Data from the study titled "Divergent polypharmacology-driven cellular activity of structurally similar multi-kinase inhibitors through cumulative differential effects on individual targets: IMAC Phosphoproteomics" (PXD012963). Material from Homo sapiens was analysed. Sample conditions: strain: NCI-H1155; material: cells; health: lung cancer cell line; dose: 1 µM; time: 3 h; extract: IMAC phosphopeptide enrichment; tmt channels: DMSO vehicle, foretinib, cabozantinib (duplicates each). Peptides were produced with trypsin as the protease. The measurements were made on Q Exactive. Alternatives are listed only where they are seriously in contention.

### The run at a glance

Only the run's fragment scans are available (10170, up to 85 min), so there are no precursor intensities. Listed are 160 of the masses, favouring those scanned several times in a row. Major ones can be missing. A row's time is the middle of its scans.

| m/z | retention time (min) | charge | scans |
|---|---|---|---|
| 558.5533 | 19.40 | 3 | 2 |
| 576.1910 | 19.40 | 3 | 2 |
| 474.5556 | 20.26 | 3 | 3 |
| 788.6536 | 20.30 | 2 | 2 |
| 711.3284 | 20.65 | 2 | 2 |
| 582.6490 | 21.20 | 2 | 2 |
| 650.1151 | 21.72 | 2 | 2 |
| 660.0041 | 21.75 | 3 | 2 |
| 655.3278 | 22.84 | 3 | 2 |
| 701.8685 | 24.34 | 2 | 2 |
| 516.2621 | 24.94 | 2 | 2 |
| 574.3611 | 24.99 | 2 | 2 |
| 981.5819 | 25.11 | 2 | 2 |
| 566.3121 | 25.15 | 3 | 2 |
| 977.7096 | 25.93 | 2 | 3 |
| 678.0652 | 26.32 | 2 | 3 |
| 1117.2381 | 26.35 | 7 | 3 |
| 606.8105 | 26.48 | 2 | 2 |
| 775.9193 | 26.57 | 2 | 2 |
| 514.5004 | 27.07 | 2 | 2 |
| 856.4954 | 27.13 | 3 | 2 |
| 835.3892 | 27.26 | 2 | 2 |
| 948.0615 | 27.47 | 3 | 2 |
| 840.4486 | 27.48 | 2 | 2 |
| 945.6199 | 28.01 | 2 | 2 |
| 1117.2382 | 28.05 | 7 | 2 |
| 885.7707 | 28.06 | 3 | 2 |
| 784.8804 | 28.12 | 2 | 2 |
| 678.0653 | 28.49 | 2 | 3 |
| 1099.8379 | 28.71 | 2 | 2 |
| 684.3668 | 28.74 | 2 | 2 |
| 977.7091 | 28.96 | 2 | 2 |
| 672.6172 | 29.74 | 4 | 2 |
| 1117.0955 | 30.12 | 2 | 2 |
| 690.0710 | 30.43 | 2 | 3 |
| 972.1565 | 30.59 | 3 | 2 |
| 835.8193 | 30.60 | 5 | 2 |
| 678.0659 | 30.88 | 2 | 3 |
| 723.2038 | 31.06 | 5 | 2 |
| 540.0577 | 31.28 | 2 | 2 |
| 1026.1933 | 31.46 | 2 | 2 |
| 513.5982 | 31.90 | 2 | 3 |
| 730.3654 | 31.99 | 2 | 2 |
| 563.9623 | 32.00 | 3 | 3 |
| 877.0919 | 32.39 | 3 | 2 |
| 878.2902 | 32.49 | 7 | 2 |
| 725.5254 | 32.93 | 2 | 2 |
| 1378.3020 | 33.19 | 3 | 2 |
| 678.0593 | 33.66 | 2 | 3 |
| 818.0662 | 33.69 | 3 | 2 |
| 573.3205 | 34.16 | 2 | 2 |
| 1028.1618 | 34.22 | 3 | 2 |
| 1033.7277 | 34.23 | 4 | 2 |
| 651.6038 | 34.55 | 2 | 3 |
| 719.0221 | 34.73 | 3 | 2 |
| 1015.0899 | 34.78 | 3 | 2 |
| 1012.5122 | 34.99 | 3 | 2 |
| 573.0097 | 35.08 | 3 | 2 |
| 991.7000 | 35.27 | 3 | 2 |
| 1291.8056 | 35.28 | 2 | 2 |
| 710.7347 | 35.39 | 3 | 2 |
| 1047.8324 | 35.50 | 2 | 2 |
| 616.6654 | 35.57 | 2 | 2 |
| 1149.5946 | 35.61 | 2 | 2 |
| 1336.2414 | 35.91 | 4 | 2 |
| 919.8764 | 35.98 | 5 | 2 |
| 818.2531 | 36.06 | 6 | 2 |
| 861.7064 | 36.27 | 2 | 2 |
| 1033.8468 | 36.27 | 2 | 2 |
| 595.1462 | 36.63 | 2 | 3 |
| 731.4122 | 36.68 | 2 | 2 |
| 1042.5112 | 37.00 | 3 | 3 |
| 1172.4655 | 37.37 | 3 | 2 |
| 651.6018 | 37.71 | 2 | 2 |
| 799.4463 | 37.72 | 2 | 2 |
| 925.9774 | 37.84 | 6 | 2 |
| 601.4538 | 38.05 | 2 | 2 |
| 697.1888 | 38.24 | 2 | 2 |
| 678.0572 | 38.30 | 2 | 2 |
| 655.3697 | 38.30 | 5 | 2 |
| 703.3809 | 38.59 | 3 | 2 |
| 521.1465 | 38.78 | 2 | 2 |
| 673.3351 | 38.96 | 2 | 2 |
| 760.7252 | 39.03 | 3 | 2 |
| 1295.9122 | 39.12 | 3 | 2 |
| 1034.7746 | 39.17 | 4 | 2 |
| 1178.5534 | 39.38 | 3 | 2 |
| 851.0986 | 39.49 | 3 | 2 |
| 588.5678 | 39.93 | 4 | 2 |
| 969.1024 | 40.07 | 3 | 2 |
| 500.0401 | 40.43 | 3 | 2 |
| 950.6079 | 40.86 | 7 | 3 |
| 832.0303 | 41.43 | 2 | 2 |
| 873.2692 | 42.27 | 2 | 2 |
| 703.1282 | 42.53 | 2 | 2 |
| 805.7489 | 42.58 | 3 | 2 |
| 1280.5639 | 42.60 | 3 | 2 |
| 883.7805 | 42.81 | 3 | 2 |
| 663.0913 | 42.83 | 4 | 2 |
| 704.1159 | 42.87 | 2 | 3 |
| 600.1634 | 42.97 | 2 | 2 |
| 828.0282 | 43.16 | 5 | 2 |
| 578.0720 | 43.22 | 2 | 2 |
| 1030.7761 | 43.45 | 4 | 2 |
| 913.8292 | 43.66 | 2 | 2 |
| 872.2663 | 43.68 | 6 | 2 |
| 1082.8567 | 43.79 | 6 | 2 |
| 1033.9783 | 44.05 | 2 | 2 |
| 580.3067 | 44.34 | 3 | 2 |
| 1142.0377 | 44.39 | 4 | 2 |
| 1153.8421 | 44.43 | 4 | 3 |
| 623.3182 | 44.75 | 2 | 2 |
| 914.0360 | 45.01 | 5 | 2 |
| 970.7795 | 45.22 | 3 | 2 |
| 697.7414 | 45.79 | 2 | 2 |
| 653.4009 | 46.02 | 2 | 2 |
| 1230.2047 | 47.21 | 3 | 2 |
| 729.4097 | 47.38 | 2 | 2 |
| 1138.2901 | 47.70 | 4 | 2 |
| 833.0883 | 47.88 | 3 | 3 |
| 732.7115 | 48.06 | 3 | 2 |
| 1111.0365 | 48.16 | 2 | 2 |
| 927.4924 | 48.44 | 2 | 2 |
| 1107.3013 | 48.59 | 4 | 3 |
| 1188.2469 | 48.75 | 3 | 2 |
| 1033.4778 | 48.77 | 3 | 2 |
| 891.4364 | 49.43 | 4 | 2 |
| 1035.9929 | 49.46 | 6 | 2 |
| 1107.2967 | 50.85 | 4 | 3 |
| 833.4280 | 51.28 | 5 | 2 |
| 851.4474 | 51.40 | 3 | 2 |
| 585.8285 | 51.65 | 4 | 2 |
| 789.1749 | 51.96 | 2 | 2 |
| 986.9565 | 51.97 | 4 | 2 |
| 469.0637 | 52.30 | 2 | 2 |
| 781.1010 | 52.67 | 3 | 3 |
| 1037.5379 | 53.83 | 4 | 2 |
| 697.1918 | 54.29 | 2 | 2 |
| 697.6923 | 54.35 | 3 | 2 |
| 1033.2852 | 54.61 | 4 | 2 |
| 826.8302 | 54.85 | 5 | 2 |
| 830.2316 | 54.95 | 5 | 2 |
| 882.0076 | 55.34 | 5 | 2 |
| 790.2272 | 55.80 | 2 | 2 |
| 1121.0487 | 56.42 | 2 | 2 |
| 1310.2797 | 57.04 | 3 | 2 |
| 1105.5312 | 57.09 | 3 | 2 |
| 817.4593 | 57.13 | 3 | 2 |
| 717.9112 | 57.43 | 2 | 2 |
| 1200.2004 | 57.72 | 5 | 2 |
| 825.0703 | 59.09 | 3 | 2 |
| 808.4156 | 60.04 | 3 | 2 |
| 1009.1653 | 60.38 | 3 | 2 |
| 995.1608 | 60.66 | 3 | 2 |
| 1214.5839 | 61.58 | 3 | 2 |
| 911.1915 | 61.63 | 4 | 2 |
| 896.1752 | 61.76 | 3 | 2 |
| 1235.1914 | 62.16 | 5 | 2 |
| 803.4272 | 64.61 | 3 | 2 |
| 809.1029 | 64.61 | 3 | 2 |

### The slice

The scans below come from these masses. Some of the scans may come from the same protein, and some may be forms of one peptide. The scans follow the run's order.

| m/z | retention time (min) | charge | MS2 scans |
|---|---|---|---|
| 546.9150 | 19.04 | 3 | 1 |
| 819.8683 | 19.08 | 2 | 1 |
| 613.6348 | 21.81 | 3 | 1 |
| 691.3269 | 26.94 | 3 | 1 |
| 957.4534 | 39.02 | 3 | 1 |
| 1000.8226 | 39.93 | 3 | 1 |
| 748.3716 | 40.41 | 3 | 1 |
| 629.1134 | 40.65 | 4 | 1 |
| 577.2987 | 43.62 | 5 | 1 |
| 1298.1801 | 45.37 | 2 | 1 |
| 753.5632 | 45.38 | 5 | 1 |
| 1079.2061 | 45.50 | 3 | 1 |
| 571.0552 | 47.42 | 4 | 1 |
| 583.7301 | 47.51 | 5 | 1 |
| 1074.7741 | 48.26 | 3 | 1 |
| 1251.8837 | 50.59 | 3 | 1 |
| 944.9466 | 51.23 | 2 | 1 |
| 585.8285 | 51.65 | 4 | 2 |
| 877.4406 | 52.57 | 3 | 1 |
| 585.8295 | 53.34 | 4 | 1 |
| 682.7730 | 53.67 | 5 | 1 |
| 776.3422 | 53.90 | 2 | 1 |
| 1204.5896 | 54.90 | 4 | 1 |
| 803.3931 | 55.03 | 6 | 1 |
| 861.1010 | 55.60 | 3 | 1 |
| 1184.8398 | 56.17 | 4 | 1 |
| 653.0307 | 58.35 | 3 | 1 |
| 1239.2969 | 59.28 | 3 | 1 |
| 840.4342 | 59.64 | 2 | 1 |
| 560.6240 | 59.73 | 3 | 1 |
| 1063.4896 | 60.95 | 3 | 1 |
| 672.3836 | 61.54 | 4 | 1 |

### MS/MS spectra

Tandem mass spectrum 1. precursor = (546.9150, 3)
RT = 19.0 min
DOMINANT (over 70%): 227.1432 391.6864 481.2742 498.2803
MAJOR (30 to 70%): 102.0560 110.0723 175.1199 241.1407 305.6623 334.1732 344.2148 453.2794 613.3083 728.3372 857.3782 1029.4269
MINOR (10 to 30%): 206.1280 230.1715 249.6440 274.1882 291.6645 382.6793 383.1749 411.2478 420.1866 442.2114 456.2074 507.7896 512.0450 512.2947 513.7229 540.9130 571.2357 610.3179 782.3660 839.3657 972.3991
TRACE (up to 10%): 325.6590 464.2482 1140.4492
Explained peaks:
* 175.12 = y1
* 274.19 = y2
* 411.25 = y3
* 206.13 = y3 2+
* 498.28 = y4
* 249.64 = y4 2+
* 613.31 = y5
* 728.34 = y6
* 857.38 = y7
* 972.40 = y8
* 1029.43 = y9
* 344.21 = b1
* 481.27 = b2
* 241.14 = b2 2+
* 610.32 = b3
* 305.66 = b3 2+
* 334.17 = b4 2+
* 782.37 = b5
* 391.69 = b5 2+
* 456.21 = b6 2+
* 513.72 = b7 2+
* 571.24 = b8 2+
* 839.37 = y7-H2O
* 420.19 = y7-H2O 2+
* 464.25 = b2-NH3
* 325.66 = b4-NH3 2+
* 382.68 = b5-H2O 2+
* 383.17 = b5-NH3 2+
* 453.28 = a2
* 540.91 = prec-H2O 3+
* 102.06 = Imm-E
* 110.07 = Imm-H
* 230.17 = whole tag
First choice: (tmt)-NHEGDEDDSHVR, near certain

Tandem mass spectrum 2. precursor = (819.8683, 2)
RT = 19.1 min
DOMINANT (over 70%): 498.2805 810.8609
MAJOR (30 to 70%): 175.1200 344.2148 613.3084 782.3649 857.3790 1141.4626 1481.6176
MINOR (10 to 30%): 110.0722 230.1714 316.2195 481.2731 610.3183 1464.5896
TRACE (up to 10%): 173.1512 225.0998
The same neutral mass as scan 1, in a different charge state and at about the same time. Recurring here: scan 1's b1, b2, b3, b5, y1, y4, y5 and y7.
Explained peaks:
* 175.12 = y1
* 498.28 = y4
* 613.31 = y5
* 857.38 = y7
* 344.21 = b1
* 481.27 = b2
* 610.32 = b3
* 782.36 = b5
* 1141.46 = b8
* 316.22 = a1
* 810.86 = prec-H2O 2+
* 225.10 = internal SH
* 110.07 = Imm-H
* 230.17 = whole tag
First choice: (tmt)-NHEGDEDDSHVR, near certain

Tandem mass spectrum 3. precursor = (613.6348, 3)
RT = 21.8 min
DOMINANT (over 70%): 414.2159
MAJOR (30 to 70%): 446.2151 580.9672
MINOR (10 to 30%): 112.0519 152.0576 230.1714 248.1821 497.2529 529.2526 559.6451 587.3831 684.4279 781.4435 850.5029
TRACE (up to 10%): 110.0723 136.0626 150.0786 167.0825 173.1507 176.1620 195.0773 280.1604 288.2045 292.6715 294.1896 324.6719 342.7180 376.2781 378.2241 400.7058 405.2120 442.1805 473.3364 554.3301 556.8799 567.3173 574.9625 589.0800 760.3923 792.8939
Explained peaks:
* 376.28 = y1
* 294.19 = y3 2+
* 684.43 = y4
* 342.72 = y4 2+
* 324.67 = b3 2+
* 446.22 = b6 2+
* 850.50 = y6-H3PO4
* 529.25 = b8-H3PO4 2+
* 230.17 = whole tag
First choice: (tmt)-M(ox)RDAGDPS(ph)PPNK(tmt), very likely

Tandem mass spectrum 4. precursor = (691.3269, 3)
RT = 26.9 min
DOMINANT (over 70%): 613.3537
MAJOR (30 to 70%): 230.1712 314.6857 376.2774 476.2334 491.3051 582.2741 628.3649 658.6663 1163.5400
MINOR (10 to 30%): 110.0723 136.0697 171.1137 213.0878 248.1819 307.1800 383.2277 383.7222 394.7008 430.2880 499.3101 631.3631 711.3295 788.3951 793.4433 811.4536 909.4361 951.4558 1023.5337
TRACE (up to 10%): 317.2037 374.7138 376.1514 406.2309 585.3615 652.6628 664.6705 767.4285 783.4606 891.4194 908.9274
Explained peaks:
* 376.28 = y1
* 491.31 = y2
* 628.36 = y3
* 314.69 = y3 2+
* 788.40 = y4
* 394.70 = y4 2+
* 951.46 = y5
* 476.23 = y5 2+
* 1163.54 = y7
* 582.27 = y7 2+
* 317.20 = b1
* 430.29 = b2
* 711.33 = b4
* 909.44 = b6
* 499.31 = b3-H3PO4
* 613.35 = b4-H3PO4
* 811.45 = b6-H3PO4
* 891.42 = b6-H2O
* 1023.53 = b8-H3PO4
* 658.67 = prec-H3PO4 3+
* 213.09 = internal PD
* 376.15 = internal PDY
* 110.07 = Imm-H
* 230.17 = whole tag
First choice: (tmt)-SLS(ph)NPTPDYC(cam)HDK(tmt), near certain

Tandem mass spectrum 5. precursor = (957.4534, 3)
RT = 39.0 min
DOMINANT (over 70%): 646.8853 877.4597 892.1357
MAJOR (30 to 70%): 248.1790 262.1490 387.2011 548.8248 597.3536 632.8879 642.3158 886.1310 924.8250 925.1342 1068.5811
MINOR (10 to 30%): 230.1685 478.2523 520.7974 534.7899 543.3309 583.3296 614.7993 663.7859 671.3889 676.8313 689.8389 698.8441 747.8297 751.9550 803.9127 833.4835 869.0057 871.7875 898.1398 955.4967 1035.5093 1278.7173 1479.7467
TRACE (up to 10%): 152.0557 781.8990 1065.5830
Explained peaks:
* 262.15 = y2
* 387.20 = y7 2+
* 663.79 = y12 2+
* 747.83 = y14 2+
* 543.33 = b3
* 671.39 = b4
* 614.80 = y12-H3PO4 2+
* 698.84 = y14-H3PO4 2+
* 803.91 = y16-H3PO4 2+
* 955.50 = b7-H3PO4
* 1068.58 = b8-H3PO4
* 1278.72 = b10-H3PO4
* 230.17 = whole tag
First choice: (tmt)-ALEQS(ph)QSLPLPAPTSTS(ph)PSRGNSR, toss-up; else (tmt)-ALEQSQS(ph)LPLPAPTSTS(ph)PSRGNSR, long shot; else (tmt)-ALEQS(ph)QSLPLPAPTS(ph)TSPSRGNSR, long shot

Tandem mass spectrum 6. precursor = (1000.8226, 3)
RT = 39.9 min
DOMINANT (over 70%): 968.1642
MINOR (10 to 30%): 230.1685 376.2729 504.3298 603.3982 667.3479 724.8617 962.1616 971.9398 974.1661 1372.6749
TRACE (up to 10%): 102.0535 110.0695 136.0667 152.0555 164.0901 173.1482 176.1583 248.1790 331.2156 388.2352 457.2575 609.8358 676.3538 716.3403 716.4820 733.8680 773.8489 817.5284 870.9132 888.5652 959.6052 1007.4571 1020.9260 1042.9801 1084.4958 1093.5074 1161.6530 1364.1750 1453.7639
Explained peaks:
* 376.27 = y1
* 504.33 = y2
* 603.40 = y3
* 716.48 = y4
* 817.53 = y5
* 888.57 = y6
* 959.61 = y7
* 1161.65 = y9
* 1453.76 = y11
* 331.22 = b1
* 388.24 = b2
* 716.34 = b9 2+
* 773.85 = b10 2+
* 1020.93 = b14 2+
* 457.26 = b3-H3PO4
* 609.84 = b8-H3PO4 2+
* 667.35 = b9-H3PO4 2+
* 724.86 = b10-H3PO4 2+
* 870.91 = b12-H3PO4 2+
* 971.94 = b14-H3PO4 2+
* 1007.46 = b15-H3PO4 2+
* 1042.98 = b16-H3PO4 2+
* 1093.51 = b17-H3PO4 2+
* 102.05 = Imm-E
* 230.17 = whole tag
First choice: (tmt)-TGS(ph)TSSK(tmt)EDDYESDAATIVQK(tmt) as its M+1 isotope, likely; else (tmt)-TGSTS(ph)SK(tmt)EDDYESDAATIVQK(tmt) as its M+1 isotope, long shot; else (tmt)-TGSTSS(ph)K(tmt)EDDYESDAATIVQK(tmt) as its M+1 isotope, long shot

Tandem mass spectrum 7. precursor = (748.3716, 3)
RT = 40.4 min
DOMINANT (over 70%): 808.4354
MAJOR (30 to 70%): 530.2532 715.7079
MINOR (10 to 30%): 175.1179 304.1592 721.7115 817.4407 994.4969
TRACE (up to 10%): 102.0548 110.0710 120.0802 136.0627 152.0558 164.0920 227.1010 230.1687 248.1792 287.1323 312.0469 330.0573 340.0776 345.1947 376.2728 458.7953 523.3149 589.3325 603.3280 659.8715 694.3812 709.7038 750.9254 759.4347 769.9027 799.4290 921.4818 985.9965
Explained peaks:
* 175.12 = y1
* 304.16 = y2
* 530.25 = y4
* 345.19 = b1
* 458.80 = b4 2+
* 523.31 = b5 2+
* 603.33 = b6 2+
* 659.87 = b7 2+
* 287.13 = y2-NH3
* 694.38 = b8-H3PO4 2+
* 750.93 = b9-H3PO4 2+
* 808.44 = b10-H3PO4 2+
* 921.48 = b12-H3PO4 2+
* 986.00 = b13-H3PO4 2+
* 715.71 = prec-H3PO4 3+
* 227.10 = internal PE
* 102.05 = Imm-E
* 230.17 = whole tag
First choice: (tmt)-DTLK(tmt)EC(cam)LS(ph)LDPEER, near certain

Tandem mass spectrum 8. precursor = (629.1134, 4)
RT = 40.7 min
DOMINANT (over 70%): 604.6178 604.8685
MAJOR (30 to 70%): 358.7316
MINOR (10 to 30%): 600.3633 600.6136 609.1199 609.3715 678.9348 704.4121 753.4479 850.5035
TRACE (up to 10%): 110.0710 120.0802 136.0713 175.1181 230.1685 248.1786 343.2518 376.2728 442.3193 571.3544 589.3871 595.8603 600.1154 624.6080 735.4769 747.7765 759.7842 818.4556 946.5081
Explained peaks:
* 175.12 = y1
* 358.73 = y4 2+
* 343.25 = b1
* 442.32 = b2
* 589.39 = b3
* 704.41 = b4
* 818.46 = b5
* 946.51 = b6
* 678.93 = y8-H3PO4 2+
* 735.48 = y9-H3PO4 2+
* 850.50 = b11-H3PO4 2+
* 604.62 = prec-H3PO4 4+
* 624.61 = prec-H2O 4+
* 120.08 = Imm-F
* 230.17 = whole tag
* 604.87 = prec-H3PO4 4+ M+1
First choice: (tmt)-LVFDNQLTIK(tmt)S(ph)PSK(tmt)R, very likely

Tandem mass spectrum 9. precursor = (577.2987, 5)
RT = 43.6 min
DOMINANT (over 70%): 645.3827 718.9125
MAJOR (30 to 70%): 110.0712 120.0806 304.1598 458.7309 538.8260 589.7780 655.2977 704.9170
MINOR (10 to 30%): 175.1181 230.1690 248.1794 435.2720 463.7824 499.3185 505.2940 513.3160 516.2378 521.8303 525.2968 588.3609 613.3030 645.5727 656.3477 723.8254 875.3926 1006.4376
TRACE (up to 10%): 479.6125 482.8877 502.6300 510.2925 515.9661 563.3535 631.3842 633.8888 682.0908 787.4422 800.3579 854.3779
Explained peaks:
* 175.12 = y1
* 304.16 = y2
* 458.73 = y8 2+
* 516.24 = y9 2+
* 589.78 = y10 2+
* 655.30 = y11 2+
* 723.83 = y12 2+
* 482.89 = y12 3+
* 854.38 = y14 2+
* 505.29 = b2
* 538.83 = b5 2+
* 588.36 = b6 2+
* 645.38 = b7 2+
* 718.91 = b8 2+
* 787.44 = b9 2+
* 525.30 = b9 3+
* 656.35 = b12 3+
* 800.36 = y7-NH3
* 110.07 = Imm-H
* 120.08 = Imm-F
* 230.17 = whole tag
First choice: (tmt)-FQVDK(tmt)VNFHMFDVGGQRDER, near certain

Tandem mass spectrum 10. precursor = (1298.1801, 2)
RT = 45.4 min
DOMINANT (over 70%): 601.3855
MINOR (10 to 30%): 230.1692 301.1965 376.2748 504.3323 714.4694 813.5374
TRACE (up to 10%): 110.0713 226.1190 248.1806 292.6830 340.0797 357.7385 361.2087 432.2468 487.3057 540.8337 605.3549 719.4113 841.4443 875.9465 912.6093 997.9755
Explained peaks: no assignments
First choice: no reliable match

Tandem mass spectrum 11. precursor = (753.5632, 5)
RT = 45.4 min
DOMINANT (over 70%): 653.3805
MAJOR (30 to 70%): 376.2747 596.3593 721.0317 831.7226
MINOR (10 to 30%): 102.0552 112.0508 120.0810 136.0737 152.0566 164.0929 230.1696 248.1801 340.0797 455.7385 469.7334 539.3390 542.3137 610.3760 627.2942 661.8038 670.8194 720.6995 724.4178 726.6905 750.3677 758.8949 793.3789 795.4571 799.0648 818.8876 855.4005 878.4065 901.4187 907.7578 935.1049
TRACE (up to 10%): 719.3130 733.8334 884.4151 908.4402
Explained peaks:
* 376.27 = y1
* 539.34 = y2
* 596.36 = y3
* 653.38 = y4
* 724.42 = y5
* 795.46 = y6
* 793.38 = y14 2+
* 469.73 = b6 2+
* 627.29 = b8 2+
* 670.82 = b9 2+
* 726.69 = b16 3+
* 750.37 = b17 3+
* 831.72 = b19 3+
* 855.40 = b20 3+
* 884.42 = b21 3+
* 661.80 = b9-H2O 2+
* 102.06 = Imm-E
* 136.07 = Imm-Y
* 230.17 = whole tag
First choice: (tmt)-TRNS(ph)GIWESPELDRNLAEDASSTEAAGGYK(tmt) as its M+1 isotope, toss-up; else (tmt)-T(ph)RNSGIWESPELDRNLAEDASSTEAAGGYK(tmt) as its M+1 isotope, long shot; else (tmt)-T(ph)RNSGIWESPELDRN(deam)LAEDASSTEAAGGYK(tmt), long shot

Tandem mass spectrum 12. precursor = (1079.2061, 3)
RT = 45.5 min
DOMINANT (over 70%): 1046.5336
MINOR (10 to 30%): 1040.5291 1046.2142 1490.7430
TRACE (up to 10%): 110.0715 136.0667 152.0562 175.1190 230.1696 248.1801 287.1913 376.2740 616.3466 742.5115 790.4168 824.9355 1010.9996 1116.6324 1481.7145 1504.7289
Explained peaks:
* 175.12 = y1
* 742.51 = y4
* 1116.63 = y7
* 287.19 = b1
* 616.35 = b4
* 790.42 = b12 2+
* 824.94 = b13-H3PO4 2+
* 1011.00 = b16-H3PO4 2+
* 1046.21 = prec-H3PO4 3+
* 230.17 = whole tag
First choice: (tmt)-GVTEAIQNFSFRS(ph)QEDMNEPLK(tmt)R as its M+1 isotope, likely; else (tmt)-GVTEAIQNFS(ph)FRSQEDMNEPLK(tmt)R as its M+1 isotope, long shot

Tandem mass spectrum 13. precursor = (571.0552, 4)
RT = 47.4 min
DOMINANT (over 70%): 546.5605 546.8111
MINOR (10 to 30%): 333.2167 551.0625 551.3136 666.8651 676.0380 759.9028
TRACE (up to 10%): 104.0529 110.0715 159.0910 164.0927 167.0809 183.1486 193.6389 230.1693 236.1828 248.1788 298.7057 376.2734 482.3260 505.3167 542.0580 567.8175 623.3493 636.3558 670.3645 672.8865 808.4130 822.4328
Explained peaks:
* 376.27 = y1
* 505.32 = y2
* 636.36 = y3
* 822.43 = y4
* 623.35 = y8 2+
* 666.87 = y9 2+
* 759.90 = y10 2+
* 193.64 = b1 2+
* 298.71 = b3 2+
* 482.33 = b2-NH3
* 333.22 = b4-H3PO4 2+
* 546.56 = prec-H3PO4 4+
* 104.05 = Imm-M
* 159.09 = Imm-W
* 230.17 = whole tag
* 546.81 = prec-H3PO4 4+ M+1
First choice: (tmt)-RIPS(ph)WSGRPIWMEK(tmt), near certain

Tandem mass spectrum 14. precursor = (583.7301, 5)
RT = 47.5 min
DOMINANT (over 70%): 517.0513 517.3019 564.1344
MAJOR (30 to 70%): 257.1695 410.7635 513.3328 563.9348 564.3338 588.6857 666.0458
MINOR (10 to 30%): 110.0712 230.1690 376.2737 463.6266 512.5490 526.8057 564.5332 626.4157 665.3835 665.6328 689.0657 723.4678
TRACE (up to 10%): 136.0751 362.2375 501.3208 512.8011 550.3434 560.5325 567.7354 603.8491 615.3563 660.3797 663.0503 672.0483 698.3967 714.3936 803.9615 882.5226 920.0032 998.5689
Explained peaks:
* 376.27 = y1
* 513.33 = y2
* 257.17 = y2 2+
* 626.42 = y3
* 723.47 = y4
* 362.24 = y4 2+
* 410.76 = y5 2+
* 463.63 = b6 3+
* 501.32 = b7 3+
* 550.34 = b8 3+
* 882.52 = b9 2+
* 588.69 = b9 3+
* 526.81 = y7-H3PO4 2+
* 714.39 = y10-H3PO4 2+
* 998.57 = b11-H3PO4 2+
* 563.93 = prec-H3PO4 5+
* 110.07 = Imm-H
* 136.08 = Imm-Y
* 230.17 = whole tag
* 564.13 = prec-H3PO4 5+ M+1
* 564.33 = prec-H3PO4 5+ M+2
* 564.53 = prec-H3PO4 5+ M+3
First choice: (tmt)-SEK(tmt)LK(tmt)DLFDYS(ph)PPLHK(tmt) as its M+1 isotope, very likely

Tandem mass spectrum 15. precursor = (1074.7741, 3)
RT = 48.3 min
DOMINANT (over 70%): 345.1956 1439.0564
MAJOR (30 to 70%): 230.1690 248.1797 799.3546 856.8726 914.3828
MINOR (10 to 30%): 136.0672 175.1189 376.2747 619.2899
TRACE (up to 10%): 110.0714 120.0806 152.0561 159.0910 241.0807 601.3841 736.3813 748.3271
Explained peaks:
* 175.12 = y1
* 619.29 = y6
* 748.33 = y7
* 345.20 = b1
* 736.38 = b4
* 799.35 = b12 2+
* 856.87 = b13 2+
* 914.38 = b14 2+
* 120.08 = Imm-F
* 159.09 = Imm-W
* 230.17 = whole tag
First choice: (tmt)-DPFFGGMTRDEDDDEEEEEEGGSWGR as its M+2 isotope, very likely

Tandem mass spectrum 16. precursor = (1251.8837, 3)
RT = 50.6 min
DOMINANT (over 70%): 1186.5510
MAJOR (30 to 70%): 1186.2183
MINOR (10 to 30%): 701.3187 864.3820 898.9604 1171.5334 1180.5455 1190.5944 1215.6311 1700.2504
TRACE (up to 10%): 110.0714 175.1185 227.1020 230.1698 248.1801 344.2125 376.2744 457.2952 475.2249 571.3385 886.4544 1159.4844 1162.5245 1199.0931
Explained peaks:
* 175.12 = y1
* 475.22 = y4
* 701.32 = y6
* 864.38 = y7
* 344.21 = b1
* 457.30 = b2
* 571.34 = b3
* 886.45 = b6
* 1171.53 = y21-H3PO4 2+
* 1215.63 = b9-H3PO4
* 898.96 = b14-H3PO4 2+
* 230.17 = whole tag
First choice: (tmt)-NLNNSNLFS(ph)PVNRDSENLAS(ph)PSEYPENGER as its M+1 isotope, toss-up; else (tmt)-NLNNSNLFS(ph)PVNRDSENLASPS(ph)EYPENGER as its M+1 isotope, long shot; else (tmt)-NLNNSNLFS(ph)PVNRDS(ph)ENLASPSEYPENGER as its M+1 isotope, long shot

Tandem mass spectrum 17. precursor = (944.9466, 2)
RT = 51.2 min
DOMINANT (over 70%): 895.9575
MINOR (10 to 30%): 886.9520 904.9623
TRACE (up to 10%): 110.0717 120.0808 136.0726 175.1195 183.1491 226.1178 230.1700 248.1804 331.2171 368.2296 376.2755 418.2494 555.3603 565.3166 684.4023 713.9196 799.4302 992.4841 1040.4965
Explained peaks:
* 175.12 = y1
* 555.36 = y5
* 684.40 = y6
* 799.43 = y7
* 331.22 = b1
* 418.25 = b2
* 565.32 = b3
* 368.23 = y3-NH3
* 1040.50 = y10-H3PO4
* 992.48 = b8-H3PO4
* 895.96 = prec-H3PO4 2+
* 120.08 = Imm-F
* 230.17 = whole tag
First choice: (tmt)-TSFSVGS(ph)DDELGPIR, likely; else (tmt)-TSFS(ph)VGSDDELGPIR, long shot

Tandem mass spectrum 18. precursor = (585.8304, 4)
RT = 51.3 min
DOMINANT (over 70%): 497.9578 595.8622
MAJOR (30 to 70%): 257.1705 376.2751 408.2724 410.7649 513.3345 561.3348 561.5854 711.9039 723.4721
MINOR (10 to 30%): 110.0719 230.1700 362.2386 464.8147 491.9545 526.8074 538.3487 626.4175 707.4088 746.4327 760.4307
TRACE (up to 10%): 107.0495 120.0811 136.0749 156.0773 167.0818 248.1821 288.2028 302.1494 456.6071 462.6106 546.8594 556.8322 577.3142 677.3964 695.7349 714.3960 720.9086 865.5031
Explained peaks:
* 376.28 = y1
* 513.33 = y2
* 257.17 = y2 2+
* 626.42 = y3
* 723.47 = y4
* 362.24 = y4 2+
* 410.76 = y5 2+
* 408.27 = b3 2+
* 464.81 = b4 2+
* 538.35 = b5 2+
* 595.86 = b6 2+
* 677.40 = b7 2+
* 526.81 = y7-H3PO4 2+
* 714.40 = y10-H3PO4 2+
* 711.90 = b8-H3PO4 2+
* 760.43 = b9-H3PO4 2+
* 865.50 = b11-H3PO4 2+
* 561.33 = prec-H3PO4 4+
* 110.07 = Imm-H
* 120.08 = Imm-F
* 136.07 = Imm-Y
* 230.17 = whole tag
* 561.59 = prec-H3PO4 4+ M+1
First choice: (tmt)-LK(tmt)DLFDYS(ph)PPLHK(tmt), near certain

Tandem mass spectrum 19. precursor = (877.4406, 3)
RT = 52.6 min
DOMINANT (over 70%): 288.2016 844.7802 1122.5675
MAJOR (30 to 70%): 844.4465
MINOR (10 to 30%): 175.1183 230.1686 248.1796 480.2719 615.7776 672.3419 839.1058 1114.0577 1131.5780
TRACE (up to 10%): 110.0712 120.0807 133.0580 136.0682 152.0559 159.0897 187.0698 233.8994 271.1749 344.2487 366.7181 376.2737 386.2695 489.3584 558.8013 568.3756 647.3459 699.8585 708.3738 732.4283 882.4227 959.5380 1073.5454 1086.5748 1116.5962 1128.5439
Explained peaks:
* 175.12 = y1
* 288.20 = y2
* 647.35 = y5
* 959.54 = y8
* 480.27 = y8 2+
* 708.37 = y12 2+
* 386.27 = b1
* 271.17 = y2-NH3
* 699.86 = y12-NH3 2+
* 568.38 = b3-H3PO4
* 1116.60 = b8-H3PO4
* 558.80 = b8-H3PO4 2+
* 1122.57 = b18-H3PO4 2+
* 672.34 = internal PFDVGR
* 120.08 = Imm-F
* 230.17 = whole tag
First choice: (tmt)-RLS(ph)FEASNPPFDVGRPFDLR as its M+1 isotope, likely; else (tmt)-RLSFEAS(ph)NPPFDVGRPFDLR as its M+1 isotope, long shot

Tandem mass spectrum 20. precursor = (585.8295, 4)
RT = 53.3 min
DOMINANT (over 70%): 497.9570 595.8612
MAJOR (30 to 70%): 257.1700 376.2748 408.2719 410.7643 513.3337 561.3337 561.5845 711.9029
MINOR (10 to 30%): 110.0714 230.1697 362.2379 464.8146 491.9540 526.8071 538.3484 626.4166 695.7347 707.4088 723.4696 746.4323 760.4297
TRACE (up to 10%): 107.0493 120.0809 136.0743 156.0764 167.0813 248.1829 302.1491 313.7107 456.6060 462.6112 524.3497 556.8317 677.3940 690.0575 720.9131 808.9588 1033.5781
The same precursor as scan 18, but 2 min later. Shared peaks include scan 18's b7 2+, y1, y2, y2 2+, y3, y4, y4 2+ and y5 2+.
Explained peaks:
* 376.27 = y1
* 513.33 = y2
* 257.17 = y2 2+
* 626.42 = y3
* 313.71 = y3 2+
* 723.47 = y4
* 362.24 = y4 2+
* 410.76 = y5 2+
* 408.27 = b3 2+
* 464.81 = b4 2+
* 538.35 = b5 2+
* 595.86 = b6 2+
* 677.39 = b7 2+
* 526.81 = y7-H3PO4 2+
* 711.90 = b8-H3PO4 2+
* 760.43 = b9-H3PO4 2+
* 808.96 = b10-H3PO4 2+
* 561.33 = prec-H3PO4 4+
* 110.07 = Imm-H
* 120.08 = Imm-F
* 136.07 = Imm-Y
* 230.17 = whole tag
* 561.58 = prec-H3PO4 4+ M+1
First choice: (tmt)-LK(tmt)DLFDYS(ph)PPLHK(tmt), near certain

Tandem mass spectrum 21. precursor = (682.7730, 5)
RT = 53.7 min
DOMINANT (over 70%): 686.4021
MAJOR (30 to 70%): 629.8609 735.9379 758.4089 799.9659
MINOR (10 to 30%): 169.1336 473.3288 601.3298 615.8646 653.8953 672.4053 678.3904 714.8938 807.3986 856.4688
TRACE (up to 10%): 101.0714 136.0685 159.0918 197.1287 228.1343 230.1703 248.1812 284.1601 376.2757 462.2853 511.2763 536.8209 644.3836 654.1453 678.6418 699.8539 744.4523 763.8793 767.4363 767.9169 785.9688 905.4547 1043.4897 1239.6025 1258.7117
Explained peaks:
* 376.28 = y1
* 473.33 = y2
* 511.28 = y7 2+
* 699.85 = y10 2+
* 763.88 = y12 2+
* 807.40 = y13 2+
* 905.45 = y15 2+
* 536.82 = b7 2+
* 1258.71 = b8
* 629.86 = b8 2+
* 686.40 = b9 2+
* 735.94 = b10 2+
* 799.97 = b11 2+
* 462.29 = y7-H3PO4 2+
* 601.33 = y9-H3PO4 2+
* 714.89 = y12-H3PO4 2+
* 758.41 = y13-H3PO4 2+
* 856.47 = y15-H3PO4 2+
* 169.13 = internal PV-CO
* 197.13 = internal PV
* 228.13 = internal VQ
* 284.16 = internal PVS
* 101.07 = Imm-Q
* 159.09 = Imm-W
* 230.17 = whole tag
First choice: (tmt)-LIRPEYAWIVQPVSGAVYDRPGAS(ph)PK(tmt) as its M+2 isotope, very likely

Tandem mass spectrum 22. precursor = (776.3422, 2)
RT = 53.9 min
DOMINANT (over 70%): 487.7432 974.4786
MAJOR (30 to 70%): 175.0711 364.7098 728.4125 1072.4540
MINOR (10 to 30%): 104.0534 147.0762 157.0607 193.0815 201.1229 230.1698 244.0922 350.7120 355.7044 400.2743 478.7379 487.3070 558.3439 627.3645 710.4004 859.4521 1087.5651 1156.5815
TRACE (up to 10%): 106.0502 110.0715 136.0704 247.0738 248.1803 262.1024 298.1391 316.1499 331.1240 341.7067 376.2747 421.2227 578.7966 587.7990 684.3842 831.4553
Explained peaks:
* 106.05 = y1
* 193.08 = y2
* 400.27 = b2
* 487.31 = b3
* 558.34 = b4
* 1072.45 = b8
* 175.07 = y2-H2O
* 262.10 = y3-H2O
* 627.36 = b5-H3PO4
* 728.41 = b6-H3PO4
* 859.45 = b7-H3PO4
* 974.48 = b8-H3PO4
* 1087.57 = b9-H3PO4
* 201.12 = internal LS
* 247.07 = internal MD
* 298.14 = internal DLS-H2O
* 316.15 = internal DLS
* 104.05 = Imm-M
* 230.17 = whole tag
First choice: (tmt)-GLSAS(ph)TMDLSSSS, very likely; else (tmt)-GLSAST(ph)MDLSSSS, long shot

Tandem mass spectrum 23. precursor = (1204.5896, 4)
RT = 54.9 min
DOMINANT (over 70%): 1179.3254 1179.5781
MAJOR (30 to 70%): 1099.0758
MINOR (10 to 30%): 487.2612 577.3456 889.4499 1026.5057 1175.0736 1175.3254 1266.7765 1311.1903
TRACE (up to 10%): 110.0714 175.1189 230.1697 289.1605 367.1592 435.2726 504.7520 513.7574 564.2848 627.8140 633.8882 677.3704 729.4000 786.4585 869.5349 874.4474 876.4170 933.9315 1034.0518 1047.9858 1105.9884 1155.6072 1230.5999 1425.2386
Explained peaks:
* 175.12 = y1
* 289.16 = y2
* 564.28 = y4
* 677.37 = y5
* 889.45 = y7
* 1026.51 = y8
* 513.76 = y8 2+
* 627.81 = y10 2+
* 729.40 = b10 2+
* 1099.08 = b16 2+
* 1155.61 = b17 2+
* 1311.19 = b20 2+
* 1425.24 = b22 2+
* 504.75 = y8-H2O 2+
* 876.42 = y15-H3PO4 2+
* 933.93 = y16-H3PO4 2+
* 1047.99 = y18-H3PO4 2+
* 1179.58 = prec-H3PO4 4+
* 110.07 = Imm-H
* 230.17 = whole tag
First choice: (tmt)-TGEK(tmt)PNGSVEPERELDLPVDLDDIS(ph)EADLDHPDLFQNR as its M+2 isotope, very likely

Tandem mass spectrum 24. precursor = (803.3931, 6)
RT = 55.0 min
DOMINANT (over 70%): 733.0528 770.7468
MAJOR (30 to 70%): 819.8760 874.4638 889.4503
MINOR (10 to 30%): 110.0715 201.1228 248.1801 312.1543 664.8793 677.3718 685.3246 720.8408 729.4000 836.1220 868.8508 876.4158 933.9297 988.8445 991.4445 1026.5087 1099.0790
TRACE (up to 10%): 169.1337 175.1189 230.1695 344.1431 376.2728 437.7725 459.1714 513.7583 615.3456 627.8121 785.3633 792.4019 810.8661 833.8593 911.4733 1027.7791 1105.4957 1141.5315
Explained peaks:
* 175.12 = y1
* 677.37 = y5
* 792.40 = y6
* 889.45 = y7
* 1026.51 = y8
* 513.76 = y8 2+
* 1141.53 = y9
* 627.81 = y10 2+
* 685.32 = y11 2+
* 720.84 = y12 2+
* 785.36 = y13 2+
* 437.77 = b4 2+
* 615.35 = b8 2+
* 664.88 = b9 2+
* 729.40 = b10 2+
* 1099.08 = b16 2+
* 733.05 = b16 3+
* 770.75 = b17 3+
* 836.12 = b19 3+
* 874.46 = b20 3+
* 988.84 = b23 3+
* 819.88 = y14-H3PO4 2+
* 876.42 = y15-H3PO4 2+
* 933.93 = y16-H3PO4 2+
* 991.44 = y17-H3PO4 2+
* 1105.50 = y19-H3PO4 2+
* 312.15 = internal PVD
* 344.14 = internal DLD
* 459.17 = internal DLDD
* 110.07 = Imm-H
* 230.17 = whole tag
First choice: (tmt)-TGEK(tmt)PNGSVEPERELDLPVDLDDIS(ph)EADLDHPDLFQNR as its M+2 isotope, near certain

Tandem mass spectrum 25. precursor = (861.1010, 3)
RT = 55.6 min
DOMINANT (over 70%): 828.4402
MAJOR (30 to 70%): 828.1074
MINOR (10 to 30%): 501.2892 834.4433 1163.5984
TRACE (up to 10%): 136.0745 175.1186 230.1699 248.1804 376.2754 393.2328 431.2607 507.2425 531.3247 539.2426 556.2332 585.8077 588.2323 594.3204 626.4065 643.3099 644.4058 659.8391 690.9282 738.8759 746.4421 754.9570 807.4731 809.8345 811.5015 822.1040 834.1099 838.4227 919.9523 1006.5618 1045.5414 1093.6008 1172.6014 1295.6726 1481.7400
Explained peaks:
* 175.12 = y1
* 531.32 = y5
* 644.41 = y6
* 807.47 = y7
* 1006.56 = y9
* 1093.60 = y10
* 1295.67 = y12
* 1481.74 = y14
* 393.23 = b1
* 431.26 = b6 2+
* 643.31 = b10 2+
* 1045.54 = y21-H3PO4 2+
* 501.29 = b8-H3PO4 2+
* 594.32 = b10-H3PO4 2+
* 659.84 = b11-H3PO4 2+
* 738.88 = b13-H3PO4 2+
* 838.42 = b15-H3PO4 2+
* 919.95 = b16-H3PO4 2+
* 828.11 = prec-H3PO4 3+
* 136.07 = Imm-Y
* 230.17 = whole tag
* 828.44 = prec-H3PO4 3+ M+1
First choice: (tmt)-YAGALRAS(ph)GEMASAQYITAALR as its M+1 isotope, near certain

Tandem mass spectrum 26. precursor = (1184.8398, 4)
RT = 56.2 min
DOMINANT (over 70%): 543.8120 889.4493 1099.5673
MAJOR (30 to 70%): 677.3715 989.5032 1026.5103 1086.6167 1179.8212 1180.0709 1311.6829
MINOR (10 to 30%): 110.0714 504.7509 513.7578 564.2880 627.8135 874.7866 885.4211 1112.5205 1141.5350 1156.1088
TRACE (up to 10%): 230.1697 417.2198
Explained peaks:
* 417.22 = y3
* 564.29 = y4
* 677.37 = y5
* 889.45 = y7
* 1026.51 = y8
* 513.76 = y8 2+
* 1141.54 = y9
* 627.81 = y10 2+
* 885.42 = y15 2+
* 1086.62 = b6
* 543.81 = b6 2+
* 1099.57 = b16 2+
* 1156.11 = b17 2+
* 1311.68 = b20 2+
* 874.79 = b20 3+
* 504.75 = y8-H2O 2+
* 1180.07 = prec-NH3 4+
* 110.07 = Imm-H
* 230.17 = whole tag
First choice: (tmt)-TGEK(tmt)PN(deam)GSVEPERELDLPVDLDDISEADLDHPDLFQNR as its M+2 isotope, very likely

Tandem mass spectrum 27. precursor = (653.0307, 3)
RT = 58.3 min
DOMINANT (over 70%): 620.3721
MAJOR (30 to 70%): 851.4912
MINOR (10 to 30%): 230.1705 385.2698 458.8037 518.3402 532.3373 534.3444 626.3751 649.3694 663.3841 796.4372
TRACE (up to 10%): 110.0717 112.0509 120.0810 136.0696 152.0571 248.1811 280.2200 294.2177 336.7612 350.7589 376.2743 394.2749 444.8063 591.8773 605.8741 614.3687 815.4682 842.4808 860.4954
Explained peaks:
* 376.27 = y1
* 534.34 = y3
* 649.37 = y4
* 796.44 = y5
* 294.22 = b1 2+
* 350.76 = b2 2+
* 385.27 = b3-H3PO4 2+
* 458.80 = b4-H3PO4 2+
* 532.34 = b5-H3PO4 2+
* 605.87 = b6-H3PO4 2+
* 663.38 = b7-H3PO4 2+
* 620.37 = prec-H3PO4 3+
* 120.08 = Imm-F
* 230.17 = whole tag
First choice: (tmt)-K(tmt)LS(ph)FFFDGTK(tmt), near certain

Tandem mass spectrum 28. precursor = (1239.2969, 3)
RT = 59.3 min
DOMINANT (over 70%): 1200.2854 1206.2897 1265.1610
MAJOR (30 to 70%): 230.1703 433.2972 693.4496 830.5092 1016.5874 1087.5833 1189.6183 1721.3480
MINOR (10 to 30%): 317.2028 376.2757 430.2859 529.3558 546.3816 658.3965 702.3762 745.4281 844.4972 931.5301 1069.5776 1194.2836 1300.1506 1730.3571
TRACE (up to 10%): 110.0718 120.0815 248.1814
Explained peaks:
* 376.28 = y1
* 433.30 = y2
* 546.38 = y3
* 693.45 = y4
* 830.51 = y5
* 1016.59 = y6
* 1265.16 = y17 2+
* 317.20 = b1
* 430.29 = b2
* 529.36 = b3
* 658.40 = b4
* 745.43 = b5
* 844.50 = b6
* 931.53 = b7
* 1087.58 = b9-H3PO4
* 110.07 = Imm-H
* 120.08 = Imm-F
* 230.17 = whole tag
First choice: (tmt)-SLVESVSSS(ph)PNK(tmt)ESNEEEQVWHFLGK(tmt) as its M+2 isotope, very likely

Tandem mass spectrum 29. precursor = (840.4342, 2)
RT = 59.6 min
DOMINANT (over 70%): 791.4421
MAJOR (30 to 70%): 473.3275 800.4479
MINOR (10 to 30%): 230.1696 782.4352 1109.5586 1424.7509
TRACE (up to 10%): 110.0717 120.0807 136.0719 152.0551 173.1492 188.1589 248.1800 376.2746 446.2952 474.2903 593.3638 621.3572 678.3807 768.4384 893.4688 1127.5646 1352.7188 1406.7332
Explained peaks:
* 376.27 = y1
* 473.33 = y2
* 474.29 = b2
* 621.36 = b3
* 678.38 = b4
* 893.47 = b6
* 1109.56 = b8-H3PO4
* 446.30 = a2
* 593.36 = a3
* 791.44 = prec-H3PO4 2+
* 120.08 = Imm-F
* 230.17 = whole tag
First choice: (tmt)-PFFGNTFS(ph)PK(tmt), near certain

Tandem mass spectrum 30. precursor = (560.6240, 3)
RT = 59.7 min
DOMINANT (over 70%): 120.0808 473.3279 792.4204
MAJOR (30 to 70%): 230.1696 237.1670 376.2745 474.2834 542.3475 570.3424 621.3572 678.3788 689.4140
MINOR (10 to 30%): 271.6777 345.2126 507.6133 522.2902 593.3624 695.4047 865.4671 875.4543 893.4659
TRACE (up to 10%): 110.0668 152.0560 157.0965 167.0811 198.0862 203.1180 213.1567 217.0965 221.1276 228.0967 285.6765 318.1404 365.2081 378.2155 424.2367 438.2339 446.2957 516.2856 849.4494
Same neutral mass as scan 29, at another charge and at about the same time. Shared peaks include that scan's b3, b4, b6, y1 and y2.
Explained peaks:
* 376.27 = y1
* 473.33 = y2
* 237.17 = y2 2+
* 621.36 = b3
* 678.38 = b4
* 792.42 = b5
* 893.47 = b6
* 542.35 = y3-H3PO4
* 271.68 = y3-H3PO4 2+
* 689.41 = y4-H3PO4
* 345.21 = y4-H3PO4 2+
* 875.45 = b6-H2O
* 446.30 = a2
* 593.36 = a3
* 120.08 = Imm-F
* 230.17 = whole tag
First choice: (tmt)-PFFGNTFS(ph)PK(tmt), near certain

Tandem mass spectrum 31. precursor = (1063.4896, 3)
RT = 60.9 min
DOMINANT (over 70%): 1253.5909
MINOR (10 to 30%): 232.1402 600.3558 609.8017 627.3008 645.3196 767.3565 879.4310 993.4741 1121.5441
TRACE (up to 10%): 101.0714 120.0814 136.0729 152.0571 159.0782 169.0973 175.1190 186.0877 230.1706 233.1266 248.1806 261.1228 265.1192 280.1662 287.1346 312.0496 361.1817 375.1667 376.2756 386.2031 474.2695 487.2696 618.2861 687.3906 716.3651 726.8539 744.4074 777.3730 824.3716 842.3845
Explained peaks:
* 175.12 = y1
* 232.14 = y2
* 361.18 = y3
* 474.27 = y4
* 716.37 = y6
* 879.43 = y7
* 993.47 = y8
* 1253.59 = y10
* 627.30 = y10 2+
* 842.38 = b6
* 487.27 = b3-H3PO4
* 600.36 = b4-H3PO4
* 687.39 = b5-H3PO4
* 767.36 = b5-H2O
* 744.41 = b6-H3PO4
* 824.37 = b6-H2O
* 1121.54 = b9-H3PO4
* 159.08 = internal TG
* 169.10 = internal PA
* 186.09 = internal GQ
* 233.13 = internal PY-CO
* 261.12 = internal PY
* 265.12 = internal YT
* 287.13 = internal TGQ
* 375.17 = internal PYN
* 386.20 = internal TGQV
* 618.29 = internal PAYTGQ
* 101.07 = Imm-Q
* 230.17 = whole tag
First choice: (tmt)-TSS(ph)ISGPLS(ph)PAYTGQVPYNYNQLEGR, toss-up; else (tmt)-T(ph)SSISGPLS(ph)PAYTGQVPYNYNQLEGR, long shot; else (tmt)-TS(ph)SISGPLS(ph)PAYTGQVPYNYNQLEGR, long shot

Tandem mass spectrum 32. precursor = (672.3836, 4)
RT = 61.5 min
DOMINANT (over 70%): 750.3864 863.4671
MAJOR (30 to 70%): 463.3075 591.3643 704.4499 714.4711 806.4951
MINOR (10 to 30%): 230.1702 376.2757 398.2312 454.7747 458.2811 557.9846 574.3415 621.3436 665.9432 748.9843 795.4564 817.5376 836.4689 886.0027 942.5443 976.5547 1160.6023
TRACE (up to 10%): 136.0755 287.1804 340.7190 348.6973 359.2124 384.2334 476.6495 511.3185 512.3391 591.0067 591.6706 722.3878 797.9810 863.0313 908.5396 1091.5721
Explained peaks:
* 376.28 = y1
* 463.31 = y2
* 591.36 = y3
* 704.45 = y4
* 817.54 = y5
* 665.94 = y8 2+
* 714.47 = y9 2+
* 476.65 = y9 3+
* 359.21 = b1
* 458.28 = b2
* 621.34 = b3
* 750.39 = b4
* 863.47 = b5
* 976.55 = b6
* 1091.57 = b7
* 574.34 = y3-NH3
* 287.18 = y3-H2O 2+
* 748.98 = y10-H3PO4 2+
* 806.50 = y11-H3PO4 2+
* 863.03 = y12-H3PO4 2+
* 1160.60 = b8-H3PO4
* 836.47 = b11-H3PO4 2+
* 886.00 = b12-H3PO4 2+
* 942.54 = b13-H3PO4 2+
* 722.39 = a4
* 512.34 = internal PGK(tmt)
* 136.08 = Imm-Y
* 230.17 = whole tag
First choice: (tmt)-EVYELLDS(ph)PGK(tmt)VLLQSK(tmt) as its M+1 isotope, near certain

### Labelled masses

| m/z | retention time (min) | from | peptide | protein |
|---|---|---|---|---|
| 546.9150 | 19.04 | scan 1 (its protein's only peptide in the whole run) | (tmt)-NHEGDEDDSHVR | STUB1 (rests on one peptide) |
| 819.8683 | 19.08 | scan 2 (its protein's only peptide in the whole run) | (tmt)-NHEGDEDDSHVR | STUB1 (rests on one peptide) |
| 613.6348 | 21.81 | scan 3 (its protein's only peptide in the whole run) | (tmt)-M(ox)RDAGDPS(ph)PPNK(tmt) | WAC (rests on one peptide) |
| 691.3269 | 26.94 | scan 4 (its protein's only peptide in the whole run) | (tmt)-SLS(ph)NPTPDYC(cam)HDK(tmt) | KNL1 (rests on one peptide) |
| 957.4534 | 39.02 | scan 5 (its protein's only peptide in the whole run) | (tmt)-ALEQS(ph)QSLPLPAPTSTS(ph)PSRGNSR (uncertain) | MCF2L, if the peptide is right (rests on one peptide) |
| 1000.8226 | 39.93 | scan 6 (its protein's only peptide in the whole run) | (tmt)-TGS(ph)TSSK(tmt)EDDYESDAATIVQK(tmt) as its M+1 isotope (site uncertain) | UBR4 (rests on one peptide) |
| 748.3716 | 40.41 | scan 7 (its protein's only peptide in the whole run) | (tmt)-DTLK(tmt)EC(cam)LS(ph)LDPEER | NCOA7 (rests on one peptide) |
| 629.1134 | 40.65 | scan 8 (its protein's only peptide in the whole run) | (tmt)-LVFDNQLTIK(tmt)S(ph)PSK(tmt)R | CDC6 (rests on one peptide) |
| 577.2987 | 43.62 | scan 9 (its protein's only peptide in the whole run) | (tmt)-FQVDK(tmt)VNFHMFDVGGQRDER | GNAS (or a close relative) (rests on one peptide) |
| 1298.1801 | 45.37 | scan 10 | not assigned | - |
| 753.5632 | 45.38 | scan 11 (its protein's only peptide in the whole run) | (tmt)-TRNS(ph)GIWESPELDRNLAEDASSTEAAGGYK(tmt) as its M+1 isotope (modification uncertain) | ARHGEF11 (rests on one peptide) |
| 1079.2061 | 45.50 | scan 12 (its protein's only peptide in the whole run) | (tmt)-GVTEAIQNFSFRS(ph)QEDMNEPLK(tmt)R as its M+1 isotope (site uncertain) | CLASP2 (rests on one peptide) |
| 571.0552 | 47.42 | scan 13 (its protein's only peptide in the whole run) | (tmt)-RIPS(ph)WSGRPIWMEK(tmt) | PRKD3 (rests on one peptide) |
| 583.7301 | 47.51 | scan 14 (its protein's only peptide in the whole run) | (tmt)-SEK(tmt)LK(tmt)DLFDYS(ph)PPLHK(tmt) as its M+1 isotope | BCLAF1 (rests on one peptide) |
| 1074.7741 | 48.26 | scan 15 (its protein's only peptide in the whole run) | (tmt)-DPFFGGMTRDEDDDEEEEEEGGSWGR as its M+2 isotope | HAX1 (rests on one peptide) |
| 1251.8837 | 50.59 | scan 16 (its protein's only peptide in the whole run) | (tmt)-NLNNSNLFS(ph)PVNRDSENLAS(ph)PSEYPENGER as its M+1 isotope (site uncertain) | NUP98 (rests on one peptide) |
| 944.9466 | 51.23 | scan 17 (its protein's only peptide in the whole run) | (tmt)-TSFSVGS(ph)DDELGPIR (site uncertain) | ARHGAP35 (rests on one peptide) |
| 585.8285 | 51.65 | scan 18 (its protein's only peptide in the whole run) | (tmt)-LK(tmt)DLFDYS(ph)PPLHK(tmt) | BCLAF1 (rests on one peptide) |
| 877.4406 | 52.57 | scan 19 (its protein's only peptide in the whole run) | (tmt)-RLS(ph)FEASNPPFDVGRPFDLR as its M+1 isotope (site uncertain) | TMEM131 (rests on one peptide) |
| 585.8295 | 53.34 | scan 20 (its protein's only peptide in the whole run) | (tmt)-LK(tmt)DLFDYS(ph)PPLHK(tmt) | BCLAF1 (rests on one peptide) |
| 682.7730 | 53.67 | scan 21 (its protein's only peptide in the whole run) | (tmt)-LIRPEYAWIVQPVSGAVYDRPGAS(ph)PK(tmt) as its M+2 isotope | NUP160 (rests on one peptide) |
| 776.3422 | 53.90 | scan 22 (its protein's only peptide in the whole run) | (tmt)-GLSAS(ph)TMDLSSSS (site uncertain) | KLC4 (rests on one peptide) |
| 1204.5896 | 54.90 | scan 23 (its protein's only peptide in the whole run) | (tmt)-TGEK(tmt)PNGSVEPERELDLPVDLDDIS(ph)EADLDHPDLFQNR as its M+2 isotope | SCG2 (rests on one peptide) |
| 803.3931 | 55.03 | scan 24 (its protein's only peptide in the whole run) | (tmt)-TGEK(tmt)PNGSVEPERELDLPVDLDDIS(ph)EADLDHPDLFQNR as its M+2 isotope | SCG2 (rests on one peptide) |
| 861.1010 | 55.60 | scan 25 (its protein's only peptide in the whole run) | (tmt)-YAGALRAS(ph)GEMASAQYITAALR as its M+1 isotope | USP14 (rests on one peptide) |
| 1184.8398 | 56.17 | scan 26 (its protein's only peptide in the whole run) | (tmt)-TGEK(tmt)PN(deam)GSVEPERELDLPVDLDDISEADLDHPDLFQNR as its M+2 isotope | SCG2 (rests on one peptide) |
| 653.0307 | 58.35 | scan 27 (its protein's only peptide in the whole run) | (tmt)-K(tmt)LS(ph)FFFDGTK(tmt) | NFATC2IP (rests on one peptide) |
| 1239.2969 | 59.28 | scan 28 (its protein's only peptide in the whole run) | (tmt)-SLVESVSSS(ph)PNK(tmt)ESNEEEQVWHFLGK(tmt) as its M+2 isotope | PPA2 (rests on one peptide) |
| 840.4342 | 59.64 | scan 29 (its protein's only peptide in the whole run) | (tmt)-PFFGNTFS(ph)PK(tmt) | CBY1 (rests on one peptide) |
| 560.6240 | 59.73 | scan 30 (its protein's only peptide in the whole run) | (tmt)-PFFGNTFS(ph)PK(tmt) | CBY1 (rests on one peptide) |
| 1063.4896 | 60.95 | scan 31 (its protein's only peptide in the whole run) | (tmt)-TSS(ph)ISGPLS(ph)PAYTGQVPYNYNQLEGR (site uncertain) | SPTBN1 (rests on one peptide) |
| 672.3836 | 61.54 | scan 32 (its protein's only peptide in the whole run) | (tmt)-EVYELLDS(ph)PGK(tmt)VLLQSK(tmt) as its M+1 isotope | PAICS (rests on one peptide) |

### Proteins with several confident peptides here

- Scans 14, 18 and 20: 2 peptides of Bcl-2-associated transcription factor 1 (BCLAF1, Q9NYF8). These scans cover residues 502-517 of its 920 residues.